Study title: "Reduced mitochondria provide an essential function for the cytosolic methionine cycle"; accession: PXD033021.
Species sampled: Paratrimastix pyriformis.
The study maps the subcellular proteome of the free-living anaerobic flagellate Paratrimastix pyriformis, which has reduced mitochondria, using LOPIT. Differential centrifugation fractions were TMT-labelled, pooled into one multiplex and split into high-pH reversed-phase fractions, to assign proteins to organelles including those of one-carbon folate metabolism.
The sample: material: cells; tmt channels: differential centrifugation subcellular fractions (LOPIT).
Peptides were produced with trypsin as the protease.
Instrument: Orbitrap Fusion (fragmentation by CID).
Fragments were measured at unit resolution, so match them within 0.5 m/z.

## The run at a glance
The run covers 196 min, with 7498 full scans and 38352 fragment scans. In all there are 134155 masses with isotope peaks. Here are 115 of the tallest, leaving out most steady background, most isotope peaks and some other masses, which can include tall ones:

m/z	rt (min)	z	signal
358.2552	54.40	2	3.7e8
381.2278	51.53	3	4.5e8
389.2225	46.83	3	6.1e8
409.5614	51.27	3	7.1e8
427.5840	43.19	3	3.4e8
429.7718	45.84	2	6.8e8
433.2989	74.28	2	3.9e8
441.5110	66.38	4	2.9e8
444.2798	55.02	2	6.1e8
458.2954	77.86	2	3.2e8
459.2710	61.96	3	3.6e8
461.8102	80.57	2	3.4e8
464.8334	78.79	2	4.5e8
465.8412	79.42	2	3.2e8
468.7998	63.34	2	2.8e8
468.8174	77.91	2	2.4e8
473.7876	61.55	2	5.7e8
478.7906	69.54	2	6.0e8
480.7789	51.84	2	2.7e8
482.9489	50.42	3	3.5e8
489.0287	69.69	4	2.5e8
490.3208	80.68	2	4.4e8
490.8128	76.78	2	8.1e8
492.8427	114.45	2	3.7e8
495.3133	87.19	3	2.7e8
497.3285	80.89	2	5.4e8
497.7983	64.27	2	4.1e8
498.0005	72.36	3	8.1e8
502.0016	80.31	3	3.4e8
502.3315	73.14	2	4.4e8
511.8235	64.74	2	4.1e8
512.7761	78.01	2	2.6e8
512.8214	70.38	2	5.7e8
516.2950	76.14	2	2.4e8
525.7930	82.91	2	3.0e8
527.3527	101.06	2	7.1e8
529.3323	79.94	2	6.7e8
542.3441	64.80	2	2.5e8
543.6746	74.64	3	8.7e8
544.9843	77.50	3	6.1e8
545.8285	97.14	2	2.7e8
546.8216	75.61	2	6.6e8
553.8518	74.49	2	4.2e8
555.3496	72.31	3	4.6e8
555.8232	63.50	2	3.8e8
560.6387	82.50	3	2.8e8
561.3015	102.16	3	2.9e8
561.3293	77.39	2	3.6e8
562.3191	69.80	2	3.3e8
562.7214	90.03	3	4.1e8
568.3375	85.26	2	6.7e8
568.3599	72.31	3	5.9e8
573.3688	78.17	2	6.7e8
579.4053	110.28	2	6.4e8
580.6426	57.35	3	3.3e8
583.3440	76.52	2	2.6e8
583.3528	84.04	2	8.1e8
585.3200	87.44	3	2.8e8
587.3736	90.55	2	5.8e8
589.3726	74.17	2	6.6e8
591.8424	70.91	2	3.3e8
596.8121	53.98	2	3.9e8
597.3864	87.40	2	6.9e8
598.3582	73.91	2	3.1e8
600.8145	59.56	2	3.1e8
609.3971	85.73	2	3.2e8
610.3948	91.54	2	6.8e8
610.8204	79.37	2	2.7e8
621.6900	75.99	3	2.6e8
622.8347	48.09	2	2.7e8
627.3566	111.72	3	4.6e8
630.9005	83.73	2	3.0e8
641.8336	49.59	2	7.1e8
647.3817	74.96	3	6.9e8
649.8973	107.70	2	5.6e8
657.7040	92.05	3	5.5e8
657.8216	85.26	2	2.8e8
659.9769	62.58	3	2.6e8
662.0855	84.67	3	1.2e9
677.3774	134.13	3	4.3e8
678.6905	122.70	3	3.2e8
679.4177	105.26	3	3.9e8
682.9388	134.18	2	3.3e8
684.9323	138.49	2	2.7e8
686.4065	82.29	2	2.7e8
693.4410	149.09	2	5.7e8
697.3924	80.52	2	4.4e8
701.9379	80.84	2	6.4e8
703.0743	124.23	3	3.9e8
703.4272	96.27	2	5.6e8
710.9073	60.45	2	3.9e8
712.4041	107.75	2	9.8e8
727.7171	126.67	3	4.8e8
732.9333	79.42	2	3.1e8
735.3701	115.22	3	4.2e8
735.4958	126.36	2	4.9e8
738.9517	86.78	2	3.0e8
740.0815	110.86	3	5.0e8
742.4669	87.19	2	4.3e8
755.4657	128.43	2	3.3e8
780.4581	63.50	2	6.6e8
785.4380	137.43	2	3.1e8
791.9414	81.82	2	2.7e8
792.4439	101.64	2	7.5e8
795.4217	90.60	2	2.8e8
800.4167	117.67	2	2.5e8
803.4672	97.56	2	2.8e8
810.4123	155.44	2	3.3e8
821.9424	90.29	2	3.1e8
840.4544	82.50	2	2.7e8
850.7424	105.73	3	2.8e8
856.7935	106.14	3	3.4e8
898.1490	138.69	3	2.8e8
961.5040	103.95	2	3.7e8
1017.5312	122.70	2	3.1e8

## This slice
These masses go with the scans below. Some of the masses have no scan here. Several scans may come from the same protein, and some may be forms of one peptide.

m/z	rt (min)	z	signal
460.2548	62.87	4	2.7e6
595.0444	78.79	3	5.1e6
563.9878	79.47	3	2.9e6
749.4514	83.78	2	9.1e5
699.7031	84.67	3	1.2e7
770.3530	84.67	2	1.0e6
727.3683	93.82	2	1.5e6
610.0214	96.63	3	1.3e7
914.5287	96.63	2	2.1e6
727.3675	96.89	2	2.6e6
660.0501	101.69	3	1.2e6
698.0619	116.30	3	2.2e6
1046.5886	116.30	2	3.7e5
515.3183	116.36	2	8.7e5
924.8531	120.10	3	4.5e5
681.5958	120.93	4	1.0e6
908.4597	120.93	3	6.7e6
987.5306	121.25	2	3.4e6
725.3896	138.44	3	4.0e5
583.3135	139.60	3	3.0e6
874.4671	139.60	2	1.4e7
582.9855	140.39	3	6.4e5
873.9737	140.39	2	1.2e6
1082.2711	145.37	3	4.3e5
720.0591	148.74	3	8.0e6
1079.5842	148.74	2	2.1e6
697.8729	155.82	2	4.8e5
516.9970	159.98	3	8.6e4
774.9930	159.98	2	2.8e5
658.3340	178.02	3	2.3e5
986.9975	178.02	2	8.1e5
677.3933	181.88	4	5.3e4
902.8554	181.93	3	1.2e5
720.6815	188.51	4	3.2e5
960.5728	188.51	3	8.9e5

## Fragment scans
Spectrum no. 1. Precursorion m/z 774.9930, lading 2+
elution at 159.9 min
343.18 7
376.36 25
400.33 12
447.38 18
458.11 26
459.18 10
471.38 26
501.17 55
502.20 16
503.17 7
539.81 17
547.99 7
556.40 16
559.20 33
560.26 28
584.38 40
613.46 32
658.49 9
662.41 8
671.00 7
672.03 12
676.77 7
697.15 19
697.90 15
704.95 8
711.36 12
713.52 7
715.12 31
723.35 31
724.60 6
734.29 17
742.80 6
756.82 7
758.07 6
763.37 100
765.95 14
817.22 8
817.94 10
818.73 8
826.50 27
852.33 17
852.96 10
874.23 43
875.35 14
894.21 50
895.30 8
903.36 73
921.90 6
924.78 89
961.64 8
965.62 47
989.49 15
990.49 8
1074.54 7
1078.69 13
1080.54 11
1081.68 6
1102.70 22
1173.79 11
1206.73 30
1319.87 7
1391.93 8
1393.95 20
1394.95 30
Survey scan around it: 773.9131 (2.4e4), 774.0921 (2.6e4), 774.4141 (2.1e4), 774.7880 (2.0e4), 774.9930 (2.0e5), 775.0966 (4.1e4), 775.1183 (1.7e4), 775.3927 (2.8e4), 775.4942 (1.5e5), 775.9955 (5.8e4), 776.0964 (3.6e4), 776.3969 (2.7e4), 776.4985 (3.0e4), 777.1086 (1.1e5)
Call: [+229.1629]-LGAILEYLAK[+229.1629]
ID confidence: confident
Fragment annotation: 965.62 -> y6+, 584.38 -> b4+, 723.35 -> y4+, 1206.73 -> y9+, 826.50 -> b6+, 471.38 -> b3+, 376.36 -> y1+, 1102.70 -> b8+, 447.38 -> y2+, 852.33 -> y5+, 539.81 -> y7++, 556.40 -> a4+, 989.49 -> b7+, 765.95 -> parent-H2O++, 1078.69 -> y7+, 400.33 -> b2+, 1173.79 -> b9+, 990.49 -> b7+ M+1, 961.64 -> a7+, 343.18 -> b1+, 1074.54 -> a8+

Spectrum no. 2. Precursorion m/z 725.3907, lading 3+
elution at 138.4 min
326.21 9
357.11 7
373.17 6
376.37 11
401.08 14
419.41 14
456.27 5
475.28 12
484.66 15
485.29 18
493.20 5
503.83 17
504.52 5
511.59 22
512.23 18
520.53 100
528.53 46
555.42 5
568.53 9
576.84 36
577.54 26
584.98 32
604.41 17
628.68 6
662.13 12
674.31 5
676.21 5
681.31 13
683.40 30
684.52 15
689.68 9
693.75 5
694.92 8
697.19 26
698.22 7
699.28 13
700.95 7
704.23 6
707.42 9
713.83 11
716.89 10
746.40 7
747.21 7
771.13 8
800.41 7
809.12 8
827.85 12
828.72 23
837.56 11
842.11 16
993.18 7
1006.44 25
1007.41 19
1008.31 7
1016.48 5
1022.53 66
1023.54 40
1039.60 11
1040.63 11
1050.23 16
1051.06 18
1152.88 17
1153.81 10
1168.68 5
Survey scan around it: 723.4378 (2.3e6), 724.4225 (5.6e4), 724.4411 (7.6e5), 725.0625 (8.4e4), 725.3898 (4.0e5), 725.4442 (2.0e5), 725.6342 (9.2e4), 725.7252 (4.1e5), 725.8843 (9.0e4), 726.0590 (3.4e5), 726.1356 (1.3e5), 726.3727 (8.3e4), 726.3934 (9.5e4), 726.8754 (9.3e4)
Call: [+229.1629]-LLVQPGMALPEVPYM[+15.9949]DR
ID confidence: confident
Fragment annotation: 520.53 -> b8++, 1022.53 -> y8+, 1023.54 -> y8+ M+1, 576.84 -> b9++, 683.40 -> b4+, 697.19 -> y5+, 512.23 -> y8++, 1152.88 -> b9+, 684.52 -> b4+ M+1, 837.56 -> b6+, 1039.60 -> b8+, 1153.81 -> b9+ M+1, 568.53 -> y9++, 698.22 -> y5+ M+1, 746.40 -> y13++, 456.27 -> b2+, 555.42 -> b3+

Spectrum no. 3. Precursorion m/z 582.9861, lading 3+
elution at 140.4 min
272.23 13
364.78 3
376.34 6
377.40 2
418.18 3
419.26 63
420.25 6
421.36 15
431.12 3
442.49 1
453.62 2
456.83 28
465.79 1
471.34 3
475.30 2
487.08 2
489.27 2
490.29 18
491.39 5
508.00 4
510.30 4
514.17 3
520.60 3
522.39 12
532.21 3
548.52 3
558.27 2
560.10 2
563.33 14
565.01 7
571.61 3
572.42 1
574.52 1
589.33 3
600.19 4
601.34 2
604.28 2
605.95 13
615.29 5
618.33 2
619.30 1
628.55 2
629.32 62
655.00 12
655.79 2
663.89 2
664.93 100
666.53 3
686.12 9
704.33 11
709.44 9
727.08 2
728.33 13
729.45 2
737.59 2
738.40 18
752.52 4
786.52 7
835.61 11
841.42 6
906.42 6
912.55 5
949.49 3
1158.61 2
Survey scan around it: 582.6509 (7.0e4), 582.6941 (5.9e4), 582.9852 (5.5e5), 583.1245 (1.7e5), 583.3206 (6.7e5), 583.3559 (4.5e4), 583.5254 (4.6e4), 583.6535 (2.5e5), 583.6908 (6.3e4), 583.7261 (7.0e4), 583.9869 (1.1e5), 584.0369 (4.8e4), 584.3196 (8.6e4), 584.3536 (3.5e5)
Call: [+229.1629]-DNVGILAMDVAFPR
ID confidence: confident
Fragment annotation: 664.93 -> b11++, 419.26 -> y3+, 629.32 -> b10++, 456.83 -> b7++, 738.40 -> b12++, 490.29 -> y4+, 421.36 -> b6++, 728.33 -> b5+, 272.23 -> y2+, 522.39 -> b8++, 704.33 -> y6+, 835.61 -> y7+, 420.25 -> y3+ M+1, 906.42 -> y8+, 841.42 -> b6+, 912.55 -> b7+, 491.39 -> y4+ M+1, 615.29 -> b4+, 510.30 -> y9++, 418.18 -> y7++, 589.33 -> y5+, 1158.61 -> b9+, 558.27 -> b3+, 729.45 -> b5+ M+1

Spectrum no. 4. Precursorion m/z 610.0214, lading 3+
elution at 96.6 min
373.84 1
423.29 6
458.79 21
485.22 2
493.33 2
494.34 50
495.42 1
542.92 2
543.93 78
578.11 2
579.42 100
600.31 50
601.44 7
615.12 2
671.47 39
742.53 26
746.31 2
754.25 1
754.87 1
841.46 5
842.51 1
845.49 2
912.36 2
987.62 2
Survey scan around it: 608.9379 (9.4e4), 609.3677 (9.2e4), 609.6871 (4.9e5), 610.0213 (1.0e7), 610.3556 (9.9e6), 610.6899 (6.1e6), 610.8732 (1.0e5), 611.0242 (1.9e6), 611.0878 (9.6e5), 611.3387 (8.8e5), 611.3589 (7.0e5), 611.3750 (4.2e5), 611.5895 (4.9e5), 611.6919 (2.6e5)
Call: [+229.1629]-TAASSVVAAVAAPTVQR
ID confidence: probable
Fragment annotation: 579.42 -> b11++, 543.93 -> b10++, 600.31 -> y5+, 494.34 -> b9++, 671.47 -> y6+, 742.53 -> y7+, 458.79 -> b8++, 601.44 -> y5+ M+1, 423.29 -> b7++, 841.46 -> y8+, 842.51 -> y8+ M+1

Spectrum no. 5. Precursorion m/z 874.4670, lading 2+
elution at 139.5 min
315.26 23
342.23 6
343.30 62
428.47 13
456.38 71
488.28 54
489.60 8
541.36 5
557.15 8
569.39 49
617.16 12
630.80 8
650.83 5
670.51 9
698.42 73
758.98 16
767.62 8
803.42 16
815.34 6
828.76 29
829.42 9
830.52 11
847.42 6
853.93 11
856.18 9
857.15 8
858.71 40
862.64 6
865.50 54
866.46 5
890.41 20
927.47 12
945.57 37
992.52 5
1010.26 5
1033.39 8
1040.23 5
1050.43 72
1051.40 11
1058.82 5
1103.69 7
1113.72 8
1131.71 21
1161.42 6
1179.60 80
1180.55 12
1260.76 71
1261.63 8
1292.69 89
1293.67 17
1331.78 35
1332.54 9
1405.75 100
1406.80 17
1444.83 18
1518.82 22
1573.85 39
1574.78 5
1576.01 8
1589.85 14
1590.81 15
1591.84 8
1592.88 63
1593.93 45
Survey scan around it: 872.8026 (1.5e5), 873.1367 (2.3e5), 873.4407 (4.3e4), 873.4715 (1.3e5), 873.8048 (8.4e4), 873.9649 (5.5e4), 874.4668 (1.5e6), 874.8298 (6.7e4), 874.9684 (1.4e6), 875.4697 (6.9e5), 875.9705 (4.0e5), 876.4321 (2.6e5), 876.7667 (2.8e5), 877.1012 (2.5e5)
Call: [+229.1629]-LLLEC[+57.0215]SWEALER
ID confidence: confident
Fragment annotation: 1405.75 -> y11+, 1292.69 -> y10+, 1179.60 -> y9+, 698.42 -> b4+, 1050.43 -> y8+, 1260.76 -> b8+, 456.38 -> b2+, 343.30 -> b1+, 865.50 -> parent-H2O++, 488.28 -> y4+, 569.39 -> b3+, 858.71 -> b5+, 1573.85 -> b11+, 945.57 -> b6+, 1331.78 -> b9+, 315.26 -> a1+, 1131.71 -> b7+, 890.41 -> y7+, 1444.83 -> b10+, 1406.80 -> y11+ M+1, 1293.67 -> y10+ M+1, 803.42 -> y6+, 428.47 -> a2+, 1180.55 -> y9+ M+1, 617.16 -> y5+, 927.47 -> b6-H2O+, 1051.40 -> y8+ M+1, 830.52 -> a5+, 670.51 -> a4+, 1033.39 -> y8-NH3+, 1113.72 -> b7-H2O+, 1261.63 -> b8+ M+1, 1103.69 -> a7+, 1161.42 -> y9-H2O+, 1574.78 -> b11+ M+1, 541.36 -> a3+

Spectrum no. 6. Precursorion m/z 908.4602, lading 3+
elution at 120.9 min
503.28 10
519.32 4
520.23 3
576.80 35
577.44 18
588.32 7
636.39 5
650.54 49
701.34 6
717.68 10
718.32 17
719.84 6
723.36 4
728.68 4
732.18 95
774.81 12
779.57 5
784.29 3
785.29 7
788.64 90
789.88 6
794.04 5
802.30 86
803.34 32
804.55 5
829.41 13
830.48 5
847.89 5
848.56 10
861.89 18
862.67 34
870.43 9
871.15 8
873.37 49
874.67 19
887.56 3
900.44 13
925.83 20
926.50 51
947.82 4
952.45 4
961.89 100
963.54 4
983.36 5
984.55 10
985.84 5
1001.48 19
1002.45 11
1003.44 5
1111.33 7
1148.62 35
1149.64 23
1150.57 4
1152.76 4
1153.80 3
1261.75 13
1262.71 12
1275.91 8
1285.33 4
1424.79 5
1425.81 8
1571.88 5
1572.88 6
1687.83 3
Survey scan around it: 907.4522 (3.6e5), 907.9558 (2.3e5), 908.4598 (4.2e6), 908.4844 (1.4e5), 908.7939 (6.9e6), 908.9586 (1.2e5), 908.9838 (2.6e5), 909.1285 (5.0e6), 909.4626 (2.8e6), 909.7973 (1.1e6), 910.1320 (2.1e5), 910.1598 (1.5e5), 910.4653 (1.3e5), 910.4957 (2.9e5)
Call: [+229.1629]-STGLLQAHDFYLFQAPSDEQAR
ID confidence: confident
Fragment annotation: 961.89 -> b15++, 732.18 -> b11++, 788.64 -> b12++, 802.30 -> y7+, 650.54 -> b10++, 873.37 -> y8+, 576.80 -> b9++, 1148.62 -> y10+, 803.34 -> y7+ M+1, 1149.64 -> y10+ M+1, 925.83 -> b14++, 1001.48 -> y9+, 861.89 -> b13++, 829.41 -> b6+, 1261.75 -> y11+, 900.44 -> b7+, 1262.71 -> y11+ M+1, 1002.45 -> y9+ M+1, 984.55 -> y9-NH3+, 503.28 -> y4+, 1111.33 -> b18++, 785.29 -> y7-NH3+, 588.32 -> b4+, 701.34 -> b5+, 1572.88 -> y13+ M+1, 1424.79 -> y12+, 779.57 -> b12-H2O++, 1571.88 -> y13+, 830.48 -> b6+ M+1, 983.36 -> y9-H2O+, 519.32 -> b8++, 1152.76 -> b9+, 952.45 -> b15-H2O++, 947.82 -> y16++, 784.29 -> y7-H2O+

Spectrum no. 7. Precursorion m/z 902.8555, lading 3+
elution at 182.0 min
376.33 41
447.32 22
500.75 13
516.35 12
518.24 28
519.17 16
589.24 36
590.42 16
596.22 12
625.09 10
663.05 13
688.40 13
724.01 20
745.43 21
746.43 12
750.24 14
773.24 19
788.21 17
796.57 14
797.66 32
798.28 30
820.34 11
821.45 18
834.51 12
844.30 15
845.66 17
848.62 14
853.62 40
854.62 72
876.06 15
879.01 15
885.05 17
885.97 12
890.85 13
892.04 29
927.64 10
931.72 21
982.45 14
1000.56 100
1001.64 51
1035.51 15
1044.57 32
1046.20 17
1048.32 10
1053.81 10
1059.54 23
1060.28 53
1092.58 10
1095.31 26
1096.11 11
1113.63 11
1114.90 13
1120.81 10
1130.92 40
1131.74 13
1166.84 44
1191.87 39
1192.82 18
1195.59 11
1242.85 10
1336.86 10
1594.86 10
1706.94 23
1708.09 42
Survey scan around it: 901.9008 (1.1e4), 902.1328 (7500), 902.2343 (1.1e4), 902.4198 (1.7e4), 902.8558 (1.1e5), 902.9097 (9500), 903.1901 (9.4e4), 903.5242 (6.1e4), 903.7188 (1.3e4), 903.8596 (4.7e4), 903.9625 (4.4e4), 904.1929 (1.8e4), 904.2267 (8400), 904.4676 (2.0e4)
Call: [+229.1629]-LFLGLASLFGSEELPASGVAAAK[+229.1629]
ID confidence: confident
Fragment annotation: 1000.56 -> y9+, 1001.64 -> y9+ M+1, 376.33 -> y1+, 1130.92 -> b21++, 853.62 -> b14++, 1191.87 -> b9+, 589.24 -> y4+, 1044.57 -> b8+, 797.66 -> b13++, 518.24 -> y3+, 1095.31 -> b20++, 1059.54 -> b19++, 1706.94 -> b14+, 447.32 -> y2+, 931.72 -> b7+ or y17++, 745.43 -> y6+, 724.01 -> b12-H2O++, 1192.82 -> b9+ M+1, 590.42 -> y4+ M+1, 688.40 -> y5+, 500.75 -> y9++, 746.43 -> y6+ M+1, 1113.63 -> y10+, 1242.85 -> y11+

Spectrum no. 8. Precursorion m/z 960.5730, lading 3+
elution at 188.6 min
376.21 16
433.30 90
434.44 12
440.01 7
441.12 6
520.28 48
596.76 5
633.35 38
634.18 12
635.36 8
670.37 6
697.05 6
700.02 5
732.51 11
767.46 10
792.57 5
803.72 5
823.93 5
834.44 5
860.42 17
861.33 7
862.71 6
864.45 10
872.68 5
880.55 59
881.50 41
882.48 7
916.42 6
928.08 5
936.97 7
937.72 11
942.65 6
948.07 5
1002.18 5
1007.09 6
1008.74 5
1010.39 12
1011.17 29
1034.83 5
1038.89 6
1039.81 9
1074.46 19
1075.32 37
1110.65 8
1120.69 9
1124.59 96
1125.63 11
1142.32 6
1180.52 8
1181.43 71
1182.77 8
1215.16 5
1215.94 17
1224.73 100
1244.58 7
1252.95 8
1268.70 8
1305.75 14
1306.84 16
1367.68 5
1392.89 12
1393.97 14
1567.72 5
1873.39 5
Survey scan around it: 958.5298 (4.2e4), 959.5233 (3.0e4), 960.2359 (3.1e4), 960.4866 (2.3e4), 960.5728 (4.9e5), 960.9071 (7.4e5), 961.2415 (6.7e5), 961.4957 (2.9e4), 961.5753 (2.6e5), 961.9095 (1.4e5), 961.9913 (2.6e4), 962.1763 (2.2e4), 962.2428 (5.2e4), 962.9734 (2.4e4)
Call: [+229.1629]-PLLDVLPSQLSPAQALFGAVISGK[+229.1629]
ID confidence: confident
Fragment annotation: 1124.59 -> b20++, 433.30 -> y2+, 880.55 -> b6+ or b15++, 520.28 -> y3+, 633.35 -> y4+, 1074.46 -> b19++, 860.42 -> y7+, 376.21 -> y1+, 1305.75 -> b10+, 434.44 -> y2+ M+1, 1392.89 -> b11+, 1010.39 -> b17++, 634.18 -> y4+ M+1, 732.51 -> y5+, 767.46 -> b5+, 1120.69 -> y9+, 1252.95 -> b23++, 1268.70 -> y23-NH3++ or y23-H2O++, 936.97 -> b16++, 861.33 -> y7+ M+1, 1215.16 -> b22-H2O++, 928.08 -> b16-H2O++

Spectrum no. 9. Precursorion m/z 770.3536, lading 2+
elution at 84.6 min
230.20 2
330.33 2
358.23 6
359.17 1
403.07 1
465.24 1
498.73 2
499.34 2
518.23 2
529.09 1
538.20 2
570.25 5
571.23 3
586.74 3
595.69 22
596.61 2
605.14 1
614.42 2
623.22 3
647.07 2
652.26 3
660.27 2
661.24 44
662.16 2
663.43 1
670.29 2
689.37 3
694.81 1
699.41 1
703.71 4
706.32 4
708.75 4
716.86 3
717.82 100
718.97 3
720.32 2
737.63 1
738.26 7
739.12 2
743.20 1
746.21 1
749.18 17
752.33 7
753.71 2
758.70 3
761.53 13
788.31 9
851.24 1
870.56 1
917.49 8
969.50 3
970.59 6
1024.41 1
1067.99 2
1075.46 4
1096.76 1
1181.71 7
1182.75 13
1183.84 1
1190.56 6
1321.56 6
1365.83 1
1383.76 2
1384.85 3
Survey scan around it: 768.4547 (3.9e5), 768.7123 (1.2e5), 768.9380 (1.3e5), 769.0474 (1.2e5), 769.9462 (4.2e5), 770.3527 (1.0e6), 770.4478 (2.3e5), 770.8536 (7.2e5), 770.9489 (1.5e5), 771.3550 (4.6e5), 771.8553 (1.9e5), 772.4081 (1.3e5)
Call: [+229.1629]-GC[+57.0215]NQVEGTDMIS
ID confidence: probable
Fragment annotation: 661.24 -> a4+, 761.53 -> parent-H2O++, 788.31 -> b5+, 917.49 -> b6+, 752.33 -> y7+, 1321.56 -> b10+, 1190.56 -> b9+, 689.37 -> b4+, 623.22 -> y6+, 465.24 -> y4+

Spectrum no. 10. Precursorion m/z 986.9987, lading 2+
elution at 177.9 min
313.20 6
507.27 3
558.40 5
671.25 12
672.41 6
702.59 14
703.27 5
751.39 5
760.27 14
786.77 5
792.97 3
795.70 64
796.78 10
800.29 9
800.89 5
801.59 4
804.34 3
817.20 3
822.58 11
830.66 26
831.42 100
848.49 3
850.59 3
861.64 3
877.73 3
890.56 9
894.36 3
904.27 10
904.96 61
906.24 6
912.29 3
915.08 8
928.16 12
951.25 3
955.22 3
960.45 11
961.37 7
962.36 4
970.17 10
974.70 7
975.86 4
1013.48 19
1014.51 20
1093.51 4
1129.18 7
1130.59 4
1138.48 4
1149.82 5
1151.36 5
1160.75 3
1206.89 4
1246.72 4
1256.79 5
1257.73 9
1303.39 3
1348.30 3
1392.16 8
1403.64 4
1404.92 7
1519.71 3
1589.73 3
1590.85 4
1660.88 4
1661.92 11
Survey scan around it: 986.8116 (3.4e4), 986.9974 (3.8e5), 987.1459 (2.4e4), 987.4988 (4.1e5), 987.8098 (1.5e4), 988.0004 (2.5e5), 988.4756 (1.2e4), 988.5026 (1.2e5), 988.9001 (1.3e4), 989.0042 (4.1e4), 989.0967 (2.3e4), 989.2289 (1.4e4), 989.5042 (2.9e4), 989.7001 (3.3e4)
Call: [+229.1629]-SAGLIENVDQFDAAFF
ID confidence: probable
Fragment annotation: 1013.48 -> b8+, 671.25 -> b5+, 960.45 -> y8+, 800.29 -> b6+, 961.37 -> y8+ M+1, 672.41 -> b5+ M+1, 313.20 -> y2+, 558.40 -> b4+, 1660.88 -> b14+, 1403.64 -> b11+, 1589.73 -> b13+

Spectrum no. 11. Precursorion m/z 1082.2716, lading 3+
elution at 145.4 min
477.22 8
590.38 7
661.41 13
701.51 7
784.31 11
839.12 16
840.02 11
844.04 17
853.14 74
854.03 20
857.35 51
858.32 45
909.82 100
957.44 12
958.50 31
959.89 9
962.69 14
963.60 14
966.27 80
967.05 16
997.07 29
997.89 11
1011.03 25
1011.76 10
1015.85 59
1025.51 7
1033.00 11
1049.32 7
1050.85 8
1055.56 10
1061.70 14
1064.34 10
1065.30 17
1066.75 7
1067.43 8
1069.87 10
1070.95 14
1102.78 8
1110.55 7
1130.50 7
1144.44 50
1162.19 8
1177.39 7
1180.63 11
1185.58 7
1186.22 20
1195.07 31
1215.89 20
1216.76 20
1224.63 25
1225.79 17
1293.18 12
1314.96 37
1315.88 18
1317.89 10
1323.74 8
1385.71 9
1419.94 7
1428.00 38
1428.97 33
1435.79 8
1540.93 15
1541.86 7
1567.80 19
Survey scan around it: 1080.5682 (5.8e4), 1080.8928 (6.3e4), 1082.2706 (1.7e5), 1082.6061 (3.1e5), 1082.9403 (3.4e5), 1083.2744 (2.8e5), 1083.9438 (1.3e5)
Call: [+229.1629]-LASVTGFGFN[+0.9840]GTNAHIIVQETPVALTK[+229.1629]
ID confidence: likely
Fragment annotation: 909.82 -> b16++, 966.27 -> b17++, 853.14 -> b15++, 1015.85 -> b18++, 857.35 -> y6+, 1144.44 -> b20++, 1428.00 -> y11+, 1314.96 -> y10+, 1428.97 -> y11+ M+1, 1195.07 -> b21++, 958.50 -> y7+, 1224.63 -> b10+, 1011.03 -> y17++, 1215.89 -> y9+, 1567.80 -> b14+, 1315.88 -> y10+ M+1, 1225.79 -> b10+ M+1, 844.04 -> b15-H2O++, 1540.93 -> y12+, 962.69 -> b8+, 661.41 -> y4+, 784.31 -> b14++, 477.22 -> y2+, 1541.86 -> y12+ M+1, 1185.58 -> b21-H2O++, 701.51 -> b5+, 590.38 -> y3+

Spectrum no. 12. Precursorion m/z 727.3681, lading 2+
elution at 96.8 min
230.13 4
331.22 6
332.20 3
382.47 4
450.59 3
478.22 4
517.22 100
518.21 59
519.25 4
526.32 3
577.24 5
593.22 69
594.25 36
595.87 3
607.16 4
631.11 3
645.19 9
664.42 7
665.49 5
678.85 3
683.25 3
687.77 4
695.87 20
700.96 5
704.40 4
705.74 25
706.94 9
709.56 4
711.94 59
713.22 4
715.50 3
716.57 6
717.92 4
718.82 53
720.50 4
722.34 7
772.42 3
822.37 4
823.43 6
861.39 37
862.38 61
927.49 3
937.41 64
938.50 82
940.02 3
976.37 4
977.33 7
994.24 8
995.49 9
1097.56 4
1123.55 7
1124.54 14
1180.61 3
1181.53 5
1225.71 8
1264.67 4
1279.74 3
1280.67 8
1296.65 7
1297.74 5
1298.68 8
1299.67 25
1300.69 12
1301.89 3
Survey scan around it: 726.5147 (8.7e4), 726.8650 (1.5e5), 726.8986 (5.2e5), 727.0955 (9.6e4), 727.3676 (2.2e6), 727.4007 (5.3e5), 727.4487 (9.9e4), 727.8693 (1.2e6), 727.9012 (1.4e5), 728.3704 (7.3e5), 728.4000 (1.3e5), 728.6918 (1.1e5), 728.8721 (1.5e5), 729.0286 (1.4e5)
Call: [+229.1629]-TFDASAN[+0.9840]GWVR
ID confidence: probable
Fragment annotation: 517.22 -> y4+, 593.22 -> b3+, 937.41 -> b7+, 718.82 -> parent-H2O++, 861.39 -> y8+, 594.25 -> b3+ M+1, 994.24 -> b8+, 977.33 -> b8-NH3+, 664.42 -> b4+, 1123.55 -> y10+, 331.22 -> b1+, 478.22 -> b2+, 822.37 -> b6+, 772.42 -> y7-H2O+, 1279.74 -> b10+, 1180.61 -> b9+

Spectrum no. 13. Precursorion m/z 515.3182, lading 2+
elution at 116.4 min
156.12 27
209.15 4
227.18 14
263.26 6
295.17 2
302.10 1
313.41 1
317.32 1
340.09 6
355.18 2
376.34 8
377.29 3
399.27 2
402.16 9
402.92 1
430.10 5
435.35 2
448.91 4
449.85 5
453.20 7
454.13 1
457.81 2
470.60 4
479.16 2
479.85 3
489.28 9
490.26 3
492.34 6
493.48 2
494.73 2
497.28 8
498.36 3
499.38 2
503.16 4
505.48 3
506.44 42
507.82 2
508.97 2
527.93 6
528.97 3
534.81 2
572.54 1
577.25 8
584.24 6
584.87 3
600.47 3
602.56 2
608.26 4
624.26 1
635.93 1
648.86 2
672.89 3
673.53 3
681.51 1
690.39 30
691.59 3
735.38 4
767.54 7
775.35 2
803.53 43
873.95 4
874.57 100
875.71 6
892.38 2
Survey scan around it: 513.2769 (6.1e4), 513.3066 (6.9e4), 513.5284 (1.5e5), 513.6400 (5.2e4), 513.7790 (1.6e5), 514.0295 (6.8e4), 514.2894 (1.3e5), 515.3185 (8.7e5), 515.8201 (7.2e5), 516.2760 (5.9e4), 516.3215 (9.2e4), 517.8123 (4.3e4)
Call: [+229.1629]-SLFLLAH
ID confidence: confident
Fragment annotation: 874.57 -> b6+, 803.53 -> b5+, 506.44 -> parent-H2O++, 690.39 -> b4+, 156.12 -> y1+, 227.18 -> y2+ or y4++, 402.16 -> a2+, 577.25 -> b3+, 453.20 -> y4+, 875.71 -> b6+ M+1, 340.09 -> y3+, 430.10 -> b2+, 209.15 -> y2-H2O+, 454.13 -> y4+ M+1

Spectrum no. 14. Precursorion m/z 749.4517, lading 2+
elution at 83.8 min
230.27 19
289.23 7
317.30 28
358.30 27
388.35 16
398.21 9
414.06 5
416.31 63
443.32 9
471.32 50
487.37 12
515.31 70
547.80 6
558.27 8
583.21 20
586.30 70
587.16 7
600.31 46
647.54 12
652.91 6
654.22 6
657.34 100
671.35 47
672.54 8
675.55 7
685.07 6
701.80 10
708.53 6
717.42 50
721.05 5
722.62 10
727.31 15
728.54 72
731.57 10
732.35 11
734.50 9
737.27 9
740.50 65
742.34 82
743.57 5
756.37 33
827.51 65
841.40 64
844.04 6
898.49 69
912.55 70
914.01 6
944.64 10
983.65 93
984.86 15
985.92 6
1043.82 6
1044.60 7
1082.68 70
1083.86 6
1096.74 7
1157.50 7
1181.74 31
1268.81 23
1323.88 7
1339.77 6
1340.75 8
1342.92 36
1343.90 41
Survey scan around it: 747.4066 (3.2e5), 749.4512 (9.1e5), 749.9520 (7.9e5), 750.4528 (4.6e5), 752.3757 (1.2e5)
Compared with scan 4, this peptide measures about 330.15 Da lighter. The peaks in common include scan 4's y5+, y6+, y7+ and y8+.
Call: [+229.1629]-SVVAAVAAPTVQR
ID confidence: confident
Fragment annotation: 657.34 -> b5+, 983.65 -> y10+, 742.34 -> y7+, 912.55 -> y9+, 1082.68 -> y11+, 586.30 -> b4+, 515.31 -> b3+, 898.49 -> b8+, 740.50 -> parent-H2O++, 827.51 -> b7+, 841.40 -> y8+, 416.31 -> b2+, 671.35 -> y6+, 600.31 -> y5+, 756.37 -> b6+, 1181.74 -> y12+, 317.30 -> b1+, 583.21 -> y5-NH3+, 388.35 -> a2+, 487.37 -> a3+, 398.21 -> b2-H2O+, 558.27 -> a4+, 672.54 -> y6+ M+1, 587.16 -> b4+ M+1, 1096.74 -> b10+, 289.23 -> a1+, 1323.88 -> b12+, 654.22 -> y6-NH3+, 1083.86 -> y11+ M+1

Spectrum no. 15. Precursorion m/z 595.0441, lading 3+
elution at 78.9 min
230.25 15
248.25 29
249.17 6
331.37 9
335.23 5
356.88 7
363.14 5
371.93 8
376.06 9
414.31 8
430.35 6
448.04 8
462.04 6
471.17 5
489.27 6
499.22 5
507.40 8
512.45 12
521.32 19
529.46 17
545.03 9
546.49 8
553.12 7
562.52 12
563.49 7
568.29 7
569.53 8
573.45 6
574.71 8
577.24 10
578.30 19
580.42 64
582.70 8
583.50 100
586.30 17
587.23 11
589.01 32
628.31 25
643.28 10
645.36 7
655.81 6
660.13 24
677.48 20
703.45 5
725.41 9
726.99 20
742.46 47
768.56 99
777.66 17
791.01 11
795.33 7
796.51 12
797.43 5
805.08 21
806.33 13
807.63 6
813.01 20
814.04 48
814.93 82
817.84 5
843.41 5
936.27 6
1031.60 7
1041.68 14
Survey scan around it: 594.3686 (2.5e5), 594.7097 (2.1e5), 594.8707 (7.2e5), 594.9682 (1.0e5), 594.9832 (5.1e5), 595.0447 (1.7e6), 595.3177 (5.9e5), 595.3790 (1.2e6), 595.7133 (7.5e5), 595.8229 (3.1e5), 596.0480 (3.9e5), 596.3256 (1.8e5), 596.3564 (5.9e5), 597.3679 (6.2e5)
Call: [+229.1629]-TVVVNPTTPLK[+229.1629]R
ID confidence: confident
Fragment annotation: 742.46 -> y4+ or b5+, 589.01 -> parent-H2O+++, 628.31 -> b4+ or y9++, 805.08 -> b11++, 726.99 -> y11++, 677.48 -> y10++, 521.32 -> y7++ or b8++, 578.30 -> y8++, 529.46 -> b3+, 1041.68 -> y7+ or b8+, 512.45 -> b8-H2O++ or y7-H2O++, 331.37 -> b1+, 725.41 -> b5-NH3+ or y4-NH3+, 371.93 -> y4++ or b5++, 645.36 -> y3+, 430.35 -> b2+, 843.41 -> y5+

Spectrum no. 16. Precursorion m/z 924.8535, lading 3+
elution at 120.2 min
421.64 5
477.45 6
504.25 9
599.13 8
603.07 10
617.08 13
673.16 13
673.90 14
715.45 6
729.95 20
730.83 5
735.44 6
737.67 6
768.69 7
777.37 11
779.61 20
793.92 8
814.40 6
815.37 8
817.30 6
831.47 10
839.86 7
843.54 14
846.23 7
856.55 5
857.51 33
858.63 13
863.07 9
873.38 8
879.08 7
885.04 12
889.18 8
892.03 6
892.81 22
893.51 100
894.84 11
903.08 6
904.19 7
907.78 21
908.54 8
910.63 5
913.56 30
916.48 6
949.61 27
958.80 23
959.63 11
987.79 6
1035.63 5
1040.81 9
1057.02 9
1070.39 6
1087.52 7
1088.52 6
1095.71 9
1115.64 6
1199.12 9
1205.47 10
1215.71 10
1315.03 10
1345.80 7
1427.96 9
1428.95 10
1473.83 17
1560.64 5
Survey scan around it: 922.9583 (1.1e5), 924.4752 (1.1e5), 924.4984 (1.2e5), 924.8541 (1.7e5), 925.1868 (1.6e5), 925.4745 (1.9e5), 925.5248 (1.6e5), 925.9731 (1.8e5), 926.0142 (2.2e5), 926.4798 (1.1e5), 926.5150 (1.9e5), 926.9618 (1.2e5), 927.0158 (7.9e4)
Call: [+229.1629]-GFGFNGTNAHIIVQETPVALTK[+229.1629]
ID confidence: confident
Fragment annotation: 893.51 -> b7-NH3+, 857.51 -> y6+, 949.61 -> b16-H2O++, 958.80 -> y7+ or b16++, 729.95 -> b12++, 779.61 -> b13++, 843.54 -> b14++, 858.63 -> y6+ M+1, 617.08 -> b10++, 1315.03 -> y10+, 1215.71 -> y9+, 1199.12 -> b21++, 1095.71 -> b9+, 1427.96 -> y11+, 1057.02 -> b18++, 1345.80 -> b11+, 735.44 -> b5-NH3+, 477.45 -> y2+, 910.63 -> b7+

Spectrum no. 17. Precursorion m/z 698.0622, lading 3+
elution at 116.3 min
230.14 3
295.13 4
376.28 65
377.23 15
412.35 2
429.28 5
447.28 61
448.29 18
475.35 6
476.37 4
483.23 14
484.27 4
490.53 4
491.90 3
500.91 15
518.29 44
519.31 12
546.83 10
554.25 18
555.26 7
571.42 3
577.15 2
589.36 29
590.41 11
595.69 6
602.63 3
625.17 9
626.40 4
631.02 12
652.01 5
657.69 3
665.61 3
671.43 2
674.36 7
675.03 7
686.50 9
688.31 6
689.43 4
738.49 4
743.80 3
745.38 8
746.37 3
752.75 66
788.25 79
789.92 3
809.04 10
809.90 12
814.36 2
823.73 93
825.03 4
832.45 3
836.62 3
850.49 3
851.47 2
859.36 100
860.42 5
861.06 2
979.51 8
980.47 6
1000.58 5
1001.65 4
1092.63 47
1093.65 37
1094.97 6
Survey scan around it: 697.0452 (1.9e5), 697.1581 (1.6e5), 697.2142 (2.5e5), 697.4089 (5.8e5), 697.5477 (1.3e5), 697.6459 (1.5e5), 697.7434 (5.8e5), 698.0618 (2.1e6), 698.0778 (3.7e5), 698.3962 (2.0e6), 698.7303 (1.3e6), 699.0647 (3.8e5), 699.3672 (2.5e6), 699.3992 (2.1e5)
Compared with scan 7, the neutral mass is about 614.38 Da lighter. Recurring here: scan 7's y1+, y2+, y3+, y4+, y6+, y9+ and y9++. Moved by the same mass, divided by the ion's charge: scan 7's b14+ to 1092.63 (b8+ here), b14++ to 546.83 (b8++ here), b19++ to 752.75 (b13++ here), b20++ to 788.25 (b14++ here), b21++ to 823.73 (b15++ here).
Call: [+229.1629]-SLFGSEELPASGVAAAK[+229.1629]
ID confidence: confident
Fragment annotation: 859.36 -> b16++, 823.73 -> b15++, 788.25 -> b14++, 752.75 -> b13++, 376.28 -> y1+, 447.28 -> y2+, 1092.63 -> b8+, 518.29 -> y3+, 1093.65 -> b8+ M+1, 589.36 -> y4+, 448.29 -> y2+ M+1, 500.91 -> y9++, 377.23 -> y1+ M+1, 631.02 -> b10++, 519.31 -> y3+ M+1, 590.41 -> y4+ M+1, 546.83 -> b8++, 686.50 -> y12++, 979.51 -> b7+, 745.38 -> y6+, 674.36 -> b11++, 980.47 -> b7+ M+1, 429.28 -> y2-H2O+, 1000.58 -> y9+, 295.13 -> y4++, 1001.65 -> y9+ M+1, 850.49 -> b6+, 571.42 -> y4-H2O+, 746.37 -> y6+ M+1, 412.35 -> b2-H2O+, 851.47 -> b6+ M+1, 671.43 -> y5-NH3+

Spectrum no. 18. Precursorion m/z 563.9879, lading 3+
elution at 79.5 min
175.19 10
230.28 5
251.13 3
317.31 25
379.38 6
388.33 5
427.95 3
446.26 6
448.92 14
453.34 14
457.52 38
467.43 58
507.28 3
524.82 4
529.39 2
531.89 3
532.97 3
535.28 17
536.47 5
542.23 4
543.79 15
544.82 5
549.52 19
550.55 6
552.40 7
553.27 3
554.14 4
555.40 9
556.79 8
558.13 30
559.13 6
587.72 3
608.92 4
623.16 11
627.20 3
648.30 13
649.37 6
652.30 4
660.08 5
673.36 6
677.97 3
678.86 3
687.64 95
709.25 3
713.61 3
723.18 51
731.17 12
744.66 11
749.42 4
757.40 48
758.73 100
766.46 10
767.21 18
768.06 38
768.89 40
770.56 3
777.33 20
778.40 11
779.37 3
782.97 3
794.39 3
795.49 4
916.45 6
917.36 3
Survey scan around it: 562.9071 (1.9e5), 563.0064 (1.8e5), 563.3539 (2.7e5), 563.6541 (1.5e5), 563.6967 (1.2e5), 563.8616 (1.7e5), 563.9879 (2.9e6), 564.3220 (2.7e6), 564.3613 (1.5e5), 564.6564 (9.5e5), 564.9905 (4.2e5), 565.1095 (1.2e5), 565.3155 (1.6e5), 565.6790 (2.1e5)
Call: [+229.1629]-SAFLERPTLEAAR
ID confidence: confident
Fragment annotation: 758.73 -> b12++, 687.64 -> y12++ or b10++, 467.43 -> b6++, 723.18 -> b11++, 757.40 -> y7+, 457.52 -> y8++, 558.13 -> parent-H2O+++, 317.31 -> y3+ or b1+, 777.33 -> b5+, 535.28 -> b3+, 648.30 -> b4+, 623.16 -> b9++, 778.40 -> b5+ M+1, 175.19 -> y1+, 379.38 -> y7++, 649.37 -> b4+ M+1, 446.26 -> y4+, 388.33 -> b2+, 536.47 -> b3+ M+1, 542.23 -> y5-NH3+

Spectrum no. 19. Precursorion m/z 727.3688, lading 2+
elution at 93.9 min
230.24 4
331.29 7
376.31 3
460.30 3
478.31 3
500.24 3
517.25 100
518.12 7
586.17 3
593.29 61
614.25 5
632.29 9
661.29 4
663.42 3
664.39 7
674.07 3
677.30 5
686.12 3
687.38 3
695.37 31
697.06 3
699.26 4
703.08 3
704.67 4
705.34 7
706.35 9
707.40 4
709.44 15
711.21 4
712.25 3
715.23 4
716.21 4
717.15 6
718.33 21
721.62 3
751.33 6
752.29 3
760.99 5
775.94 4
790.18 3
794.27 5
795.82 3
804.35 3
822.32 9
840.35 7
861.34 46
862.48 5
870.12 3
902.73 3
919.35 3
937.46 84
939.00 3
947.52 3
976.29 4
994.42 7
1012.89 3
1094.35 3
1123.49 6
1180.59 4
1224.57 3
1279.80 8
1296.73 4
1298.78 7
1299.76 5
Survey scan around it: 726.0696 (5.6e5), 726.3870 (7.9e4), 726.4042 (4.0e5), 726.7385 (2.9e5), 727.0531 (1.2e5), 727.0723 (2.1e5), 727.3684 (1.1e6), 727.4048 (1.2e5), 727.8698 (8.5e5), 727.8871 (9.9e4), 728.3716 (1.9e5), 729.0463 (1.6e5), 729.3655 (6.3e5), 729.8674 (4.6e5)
Same precursor as scan 12, but 3 min earlier. Recurring here: that scan's b4+, b6+, b7+, b8+, b9+, y4+, y8+ and y10+.
Call: [+229.1629]-TFDASAN[+0.9840]GWVR
ID confidence: confident
Fragment annotation: 517.25 -> y4+, 937.46 -> b7+, 593.29 -> b3+, 861.34 -> y8+, 718.33 -> parent-H2O++, 632.29 -> y5+, 822.32 -> b6+, 994.42 -> b8+, 664.39 -> b4+, 518.12 -> y4+ M+1, 331.29 -> b1+, 1123.49 -> y10+, 751.33 -> b5+, 614.25 -> y5-H2O+, 862.48 -> y8+ M+1, 1180.59 -> b9+, 752.29 -> b5+ M+1, 804.35 -> b6-H2O+, 478.31 -> b2+, 500.24 -> y4-NH3+, 919.35 -> b7-H2O+

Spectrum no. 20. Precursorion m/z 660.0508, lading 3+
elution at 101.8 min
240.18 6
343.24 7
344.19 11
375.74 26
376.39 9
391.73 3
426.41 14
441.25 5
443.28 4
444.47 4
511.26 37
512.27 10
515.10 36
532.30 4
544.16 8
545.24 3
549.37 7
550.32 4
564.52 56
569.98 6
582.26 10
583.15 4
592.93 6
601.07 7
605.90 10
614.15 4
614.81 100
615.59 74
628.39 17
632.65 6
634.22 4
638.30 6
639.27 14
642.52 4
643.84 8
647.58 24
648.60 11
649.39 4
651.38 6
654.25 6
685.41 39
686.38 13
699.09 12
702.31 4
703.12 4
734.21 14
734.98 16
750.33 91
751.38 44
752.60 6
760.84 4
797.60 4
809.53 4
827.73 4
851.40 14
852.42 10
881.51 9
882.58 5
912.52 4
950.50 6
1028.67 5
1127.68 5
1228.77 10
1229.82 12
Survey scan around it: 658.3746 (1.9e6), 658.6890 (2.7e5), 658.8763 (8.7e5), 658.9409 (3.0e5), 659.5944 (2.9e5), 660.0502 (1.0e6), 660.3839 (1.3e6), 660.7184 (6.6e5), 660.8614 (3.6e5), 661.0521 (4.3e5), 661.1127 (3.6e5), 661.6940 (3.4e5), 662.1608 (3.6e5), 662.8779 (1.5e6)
Call: [+229.1629]-TIVAAPVM[+15.9949]VTPAAPAPAR
ID confidence: confident
Fragment annotation: 614.81 -> b10++, 750.33 -> y8+, 564.52 -> b9++, 751.38 -> y8+ M+1, 685.41 -> b5+, 511.26 -> y5+, 375.74 -> y8++, 647.58 -> y13++, 851.40 -> y9+, 426.41 -> y9++, 734.21 -> b13++, 686.38 -> b5+ M+1, 699.09 -> b12++, 1228.77 -> b10+, 605.90 -> b10-H2O++, 512.27 -> y5+ M+1, 852.42 -> y9+ M+1, 582.26 -> y6+, 881.51 -> b7+, 549.37 -> y11++, 343.24 -> y3+, 638.30 -> y13-H2O++, 950.50 -> y10+, 882.58 -> b7+ M+1, 1127.68 -> b9+, 1028.67 -> b8+, 809.53 -> b15-H2O++, 583.15 -> y6+ M+1

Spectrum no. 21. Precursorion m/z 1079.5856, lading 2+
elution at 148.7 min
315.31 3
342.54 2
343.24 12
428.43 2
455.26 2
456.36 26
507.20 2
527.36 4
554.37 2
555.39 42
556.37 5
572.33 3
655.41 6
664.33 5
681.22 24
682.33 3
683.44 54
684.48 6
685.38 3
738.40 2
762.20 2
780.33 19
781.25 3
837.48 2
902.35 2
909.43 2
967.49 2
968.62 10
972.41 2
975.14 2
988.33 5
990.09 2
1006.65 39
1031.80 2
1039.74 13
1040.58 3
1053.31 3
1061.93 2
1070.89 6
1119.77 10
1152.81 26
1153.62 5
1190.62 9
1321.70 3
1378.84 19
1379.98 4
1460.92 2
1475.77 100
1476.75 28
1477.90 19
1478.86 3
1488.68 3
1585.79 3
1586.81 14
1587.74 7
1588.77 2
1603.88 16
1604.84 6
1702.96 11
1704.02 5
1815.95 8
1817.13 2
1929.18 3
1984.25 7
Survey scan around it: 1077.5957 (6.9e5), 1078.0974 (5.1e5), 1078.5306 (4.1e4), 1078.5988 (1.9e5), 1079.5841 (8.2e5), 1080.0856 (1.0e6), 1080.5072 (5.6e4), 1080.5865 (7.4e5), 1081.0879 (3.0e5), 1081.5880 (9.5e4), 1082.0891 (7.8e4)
Compared with scan 2, this peptide measures about 15.99 Da lighter. The peaks in common include scan 2's b2+, b3+, b4+, b6+, b8+ and b9+. Shifted by that mass, divided by the ion's charge: scan 2's y5+ to 681.22, y8+ to 1006.65, y13++ to 738.40.
Call: [+229.1629]-LLVQPGMALPEVPYMDR
ID confidence: confident
Fragment annotation: 1475.77 -> y13+, 683.44 -> b4+, 555.39 -> b3+, 1006.65 -> y8+, 1476.75 -> y13+ M+1, 456.36 -> b2+, 1152.81 -> b9+, 681.22 -> y5+, 780.33 -> y6+, 1378.84 -> b11+, 1603.88 -> y14+, 1586.81 -> y14-NH3+, 1039.74 -> b8+, 343.24 -> b1+, 1702.96 -> y15+, 1119.77 -> y9+, 968.62 -> b7+, 1190.62 -> y10+, 1815.95 -> y16+, 1587.74 -> y14-NH3+ M+1, 1984.25 -> b16+, 1604.84 -> y14+ M+1, 684.48 -> b4+ M+1, 655.41 -> a4+, 1704.02 -> y15+ M+1, 664.33 -> y5-NH3+, 556.37 -> b3+ M+1, 1153.62 -> b9+ M+1, 527.36 -> a3+, 1379.98 -> b11+ M+1, 781.25 -> y6+ M+1, 682.33 -> y5+ M+1, 315.31 -> a1+, 1321.70 -> y11+, 1585.79 -> y14-H2O+, 1040.58 -> b8+ M+1, 837.48 -> b6+, 1817.13 -> y16+ M+1, 1460.92 -> b12-NH3+, 738.40 -> y13++, 428.43 -> a2+, 909.43 -> y7+

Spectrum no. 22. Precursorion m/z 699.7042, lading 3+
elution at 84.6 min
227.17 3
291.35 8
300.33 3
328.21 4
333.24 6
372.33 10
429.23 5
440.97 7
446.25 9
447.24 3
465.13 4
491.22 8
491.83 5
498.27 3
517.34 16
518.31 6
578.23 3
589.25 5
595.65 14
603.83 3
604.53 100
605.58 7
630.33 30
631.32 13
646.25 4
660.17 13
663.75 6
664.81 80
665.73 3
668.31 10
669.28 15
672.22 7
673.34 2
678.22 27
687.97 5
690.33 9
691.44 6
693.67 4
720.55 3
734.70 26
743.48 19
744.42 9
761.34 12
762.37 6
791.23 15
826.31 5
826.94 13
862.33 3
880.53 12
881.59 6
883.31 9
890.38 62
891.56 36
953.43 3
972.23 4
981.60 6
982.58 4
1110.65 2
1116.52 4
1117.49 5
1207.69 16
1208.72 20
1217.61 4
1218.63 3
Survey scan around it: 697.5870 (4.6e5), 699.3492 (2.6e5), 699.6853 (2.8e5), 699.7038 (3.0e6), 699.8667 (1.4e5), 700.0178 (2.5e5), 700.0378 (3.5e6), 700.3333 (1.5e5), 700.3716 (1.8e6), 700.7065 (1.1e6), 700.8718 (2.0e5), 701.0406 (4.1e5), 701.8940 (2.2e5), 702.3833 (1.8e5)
Call: [+229.1629]-AAGC[+57.0215]TAEPETHLLALSAR
ID confidence: confident
Fragment annotation: 604.53 -> y11++, 890.38 -> b7+, 891.56 -> b7+ M+1, 630.33 -> y6+, 678.22 -> b11++, 734.70 -> b12++, 743.48 -> y7+, 517.34 -> y5+, 1207.69 -> y11+, 791.23 -> b13++, 631.32 -> y6+ M+1, 761.34 -> b6+, 880.53 -> y8+, 372.33 -> b2+ or y7++, 883.31 -> b15++, 744.42 -> y7+ M+1, 690.33 -> b5+, 446.25 -> y4+, 491.22 -> y9++, 762.37 -> b6+ M+1, 981.60 -> y9+, 881.59 -> y8+ M+1, 333.24 -> y3+, 518.31 -> y5+ M+1, 589.25 -> b4+, 982.58 -> y9+ M+1, 1116.52 -> b9+, 1217.61 -> b10+, 447.24 -> y4+ M+1, 1218.63 -> b10+ M+1, 1110.65 -> y10+

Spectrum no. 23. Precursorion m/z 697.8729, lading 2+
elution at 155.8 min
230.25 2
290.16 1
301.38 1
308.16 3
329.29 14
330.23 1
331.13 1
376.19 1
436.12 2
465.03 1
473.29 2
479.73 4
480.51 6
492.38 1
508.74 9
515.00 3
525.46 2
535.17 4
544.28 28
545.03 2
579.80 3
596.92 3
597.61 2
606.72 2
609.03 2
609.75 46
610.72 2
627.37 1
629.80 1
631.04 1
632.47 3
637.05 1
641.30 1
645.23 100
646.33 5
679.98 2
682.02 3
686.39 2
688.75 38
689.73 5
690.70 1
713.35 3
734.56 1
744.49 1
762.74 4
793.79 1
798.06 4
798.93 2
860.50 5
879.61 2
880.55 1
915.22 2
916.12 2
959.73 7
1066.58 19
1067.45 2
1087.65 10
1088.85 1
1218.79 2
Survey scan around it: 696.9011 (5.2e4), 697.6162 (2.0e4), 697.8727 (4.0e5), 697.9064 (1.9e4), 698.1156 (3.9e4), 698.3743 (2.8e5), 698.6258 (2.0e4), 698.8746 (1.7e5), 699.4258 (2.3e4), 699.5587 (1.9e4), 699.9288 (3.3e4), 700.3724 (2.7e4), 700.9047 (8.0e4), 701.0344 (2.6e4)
Call: [+229.1629]-VPVGMFVGAMAS
ID confidence: confident
Fragment annotation: 688.75 -> parent-H2O++, 1066.58 -> y11+, 329.29 -> b1+, 1087.65 -> b9+, 959.73 -> b7+, 860.50 -> b6+, 535.17 -> y6+, 308.16 -> y3+, 713.35 -> b5+, 1067.45 -> y11+ M+1, 525.46 -> b3+

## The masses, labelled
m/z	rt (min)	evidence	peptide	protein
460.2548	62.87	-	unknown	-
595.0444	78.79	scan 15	[+229.1629]-TVVVNPTTPLK[+229.1629]R	Narbonolide/10-deoxymethynolide synthase PikA1 (A0ABQ8U9J5)
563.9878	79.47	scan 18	[+229.1629]-SAFLERPTLEAAR	Narbonolide/10-deoxymethynolide synthase PikA1 (A0ABQ8U9J5)
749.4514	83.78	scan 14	[+229.1629]-SVVAAVAAPTVQR	Narbonolide/10-deoxymethynolide synthase PikA1 (A0ABQ8U9J5)
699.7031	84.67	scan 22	[+229.1629]-AAGC[+57.0215]TAEPETHLLALSAR	Narbonolide/10-deoxymethynolide synthase PikA1 (A0ABQ8U9J5)
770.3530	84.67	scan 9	[+229.1629]-GC[+57.0215]NQVEGTDMIS	Narbonolide/10-deoxymethynolide synthase PikA1 (A0ABQ8U9J5)
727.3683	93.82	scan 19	[+229.1629]-TFDASAN[+0.9840]GWVR	Narbonolide/10-deoxymethynolide synthase PikA1 (A0ABQ8U9J5)
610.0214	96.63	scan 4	[+229.1629]-TAASSVVAAVAAPTVQR	Narbonolide/10-deoxymethynolide synthase PikA1 (A0ABQ8U9J5)
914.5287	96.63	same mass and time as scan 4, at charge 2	[+229.1629]-TAASSVVAAVAAPTVQR	Narbonolide/10-deoxymethynolide synthase PikA1 (A0ABQ8U9J5)
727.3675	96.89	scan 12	[+229.1629]-TFDASAN[+0.9840]GWVR	Narbonolide/10-deoxymethynolide synthase PikA1 (A0ABQ8U9J5)
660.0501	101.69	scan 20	[+229.1629]-TIVAAPVM[+15.9949]VTPAAPAPAR	Narbonolide/10-deoxymethynolide synthase PikA1 (A0ABQ8U9J5)
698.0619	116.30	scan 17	[+229.1629]-SLFGSEELPASGVAAAK[+229.1629]	Narbonolide/10-deoxymethynolide synthase PikA1 (A0ABQ8U9J5)
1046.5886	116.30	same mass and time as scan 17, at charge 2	[+229.1629]-SLFGSEELPASGVAAAK[+229.1629]	Narbonolide/10-deoxymethynolide synthase PikA1 (A0ABQ8U9J5)
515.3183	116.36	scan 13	[+229.1629]-SLFLLAH	Narbonolide/10-deoxymethynolide synthase PikA1 (A0ABQ8U9J5)
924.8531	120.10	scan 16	[+229.1629]-GFGFNGTNAHIIVQETPVALTK[+229.1629]	Narbonolide/10-deoxymethynolide synthase PikA1 (A0ABQ8U9J5)
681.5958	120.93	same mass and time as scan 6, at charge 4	[+229.1629]-STGLLQAHDFYLFQAPSDEQAR	Narbonolide/10-deoxymethynolide synthase PikA1 (A0ABQ8U9J5)
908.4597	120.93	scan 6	[+229.1629]-STGLLQAHDFYLFQAPSDEQAR	Narbonolide/10-deoxymethynolide synthase PikA1 (A0ABQ8U9J5)
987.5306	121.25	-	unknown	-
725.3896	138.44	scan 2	[+229.1629]-LLVQPGMALPEVPYM[+15.9949]DR	Narbonolide/10-deoxymethynolide synthase PikA1 (A0ABQ8U9J5)
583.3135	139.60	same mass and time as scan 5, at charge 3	[+229.1629]-LLLEC[+57.0215]SWEALER	Narbonolide/10-deoxymethynolide synthase PikA1 (A0ABQ8U9J5)
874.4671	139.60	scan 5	[+229.1629]-LLLEC[+57.0215]SWEALER	Narbonolide/10-deoxymethynolide synthase PikA1 (A0ABQ8U9J5)
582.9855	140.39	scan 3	[+229.1629]-DNVGILAMDVAFPR	Narbonolide/10-deoxymethynolide synthase PikA1 (A0ABQ8U9J5)
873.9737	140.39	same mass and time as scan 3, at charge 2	[+229.1629]-DNVGILAMDVAFPR	Narbonolide/10-deoxymethynolide synthase PikA1 (A0ABQ8U9J5)
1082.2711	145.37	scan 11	[+229.1629]-LASVTGFGFN[+0.9840]GTNAHIIVQETPVALTK[+229.1629] (uncertain)	Narbonolide/10-deoxymethynolide synthase PikA1 (A0ABQ8U9J5), if the peptide is right
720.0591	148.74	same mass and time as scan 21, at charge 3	[+229.1629]-LLVQPGMALPEVPYMDR	Narbonolide/10-deoxymethynolide synthase PikA1 (A0ABQ8U9J5)
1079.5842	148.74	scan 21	[+229.1629]-LLVQPGMALPEVPYMDR	Narbonolide/10-deoxymethynolide synthase PikA1 (A0ABQ8U9J5)
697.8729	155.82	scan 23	[+229.1629]-VPVGMFVGAMAS	Narbonolide/10-deoxymethynolide synthase PikA1 (A0ABQ8U9J5)
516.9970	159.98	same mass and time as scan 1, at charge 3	[+229.1629]-LGAILEYLAK[+229.1629]	Narbonolide/10-deoxymethynolide synthase PikA1 (A0ABQ8U9J5)
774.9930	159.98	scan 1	[+229.1629]-LGAILEYLAK[+229.1629]	Narbonolide/10-deoxymethynolide synthase PikA1 (A0ABQ8U9J5)
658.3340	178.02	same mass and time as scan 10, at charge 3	[+229.1629]-SAGLIENVDQFDAAFF	Narbonolide/10-deoxymethynolide synthase PikA1 (A0ABQ8U9J5)
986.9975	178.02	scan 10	[+229.1629]-SAGLIENVDQFDAAFF	Narbonolide/10-deoxymethynolide synthase PikA1 (A0ABQ8U9J5)
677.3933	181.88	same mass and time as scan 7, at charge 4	[+229.1629]-LFLGLASLFGSEELPASGVAAAK[+229.1629]	Narbonolide/10-deoxymethynolide synthase PikA1 (A0ABQ8U9J5)
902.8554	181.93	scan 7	[+229.1629]-LFLGLASLFGSEELPASGVAAAK[+229.1629]	Narbonolide/10-deoxymethynolide synthase PikA1 (A0ABQ8U9J5)
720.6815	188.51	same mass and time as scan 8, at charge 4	[+229.1629]-PLLDVLPSQLSPAQALFGAVISGK[+229.1629]	Narbonolide/10-deoxymethynolide synthase PikA1 (A0ABQ8U9J5)
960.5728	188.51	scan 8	[+229.1629]-PLLDVLPSQLSPAQALFGAVISGK[+229.1629]	Narbonolide/10-deoxymethynolide synthase PikA1 (A0ABQ8U9J5)

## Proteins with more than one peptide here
- Scans 1, 2, 3, 4, 5, 6, 7, 8, 9, 10, 12, 13, 14, 15, 16, 17, 18, 19, 20, 21, 22 and 23: 20 peptides of Narbonolide/10-deoxymethynolide synthase PikA1 (PAPYR_8948, A0ABQ8U9J5). These scans cover residues 7224-7233, 7237-7271, 7275-7298, 7300-7313, 7377-7388, 7501-7522, 7564-7593, 7604-7620, 7755-7766, 7792-7804, 7979-7994, 8010-8021, 8035-8046, 8147-8157, 8339-8360 and 8370-8387 of its 17079 residues. Scan 11 may belong here too.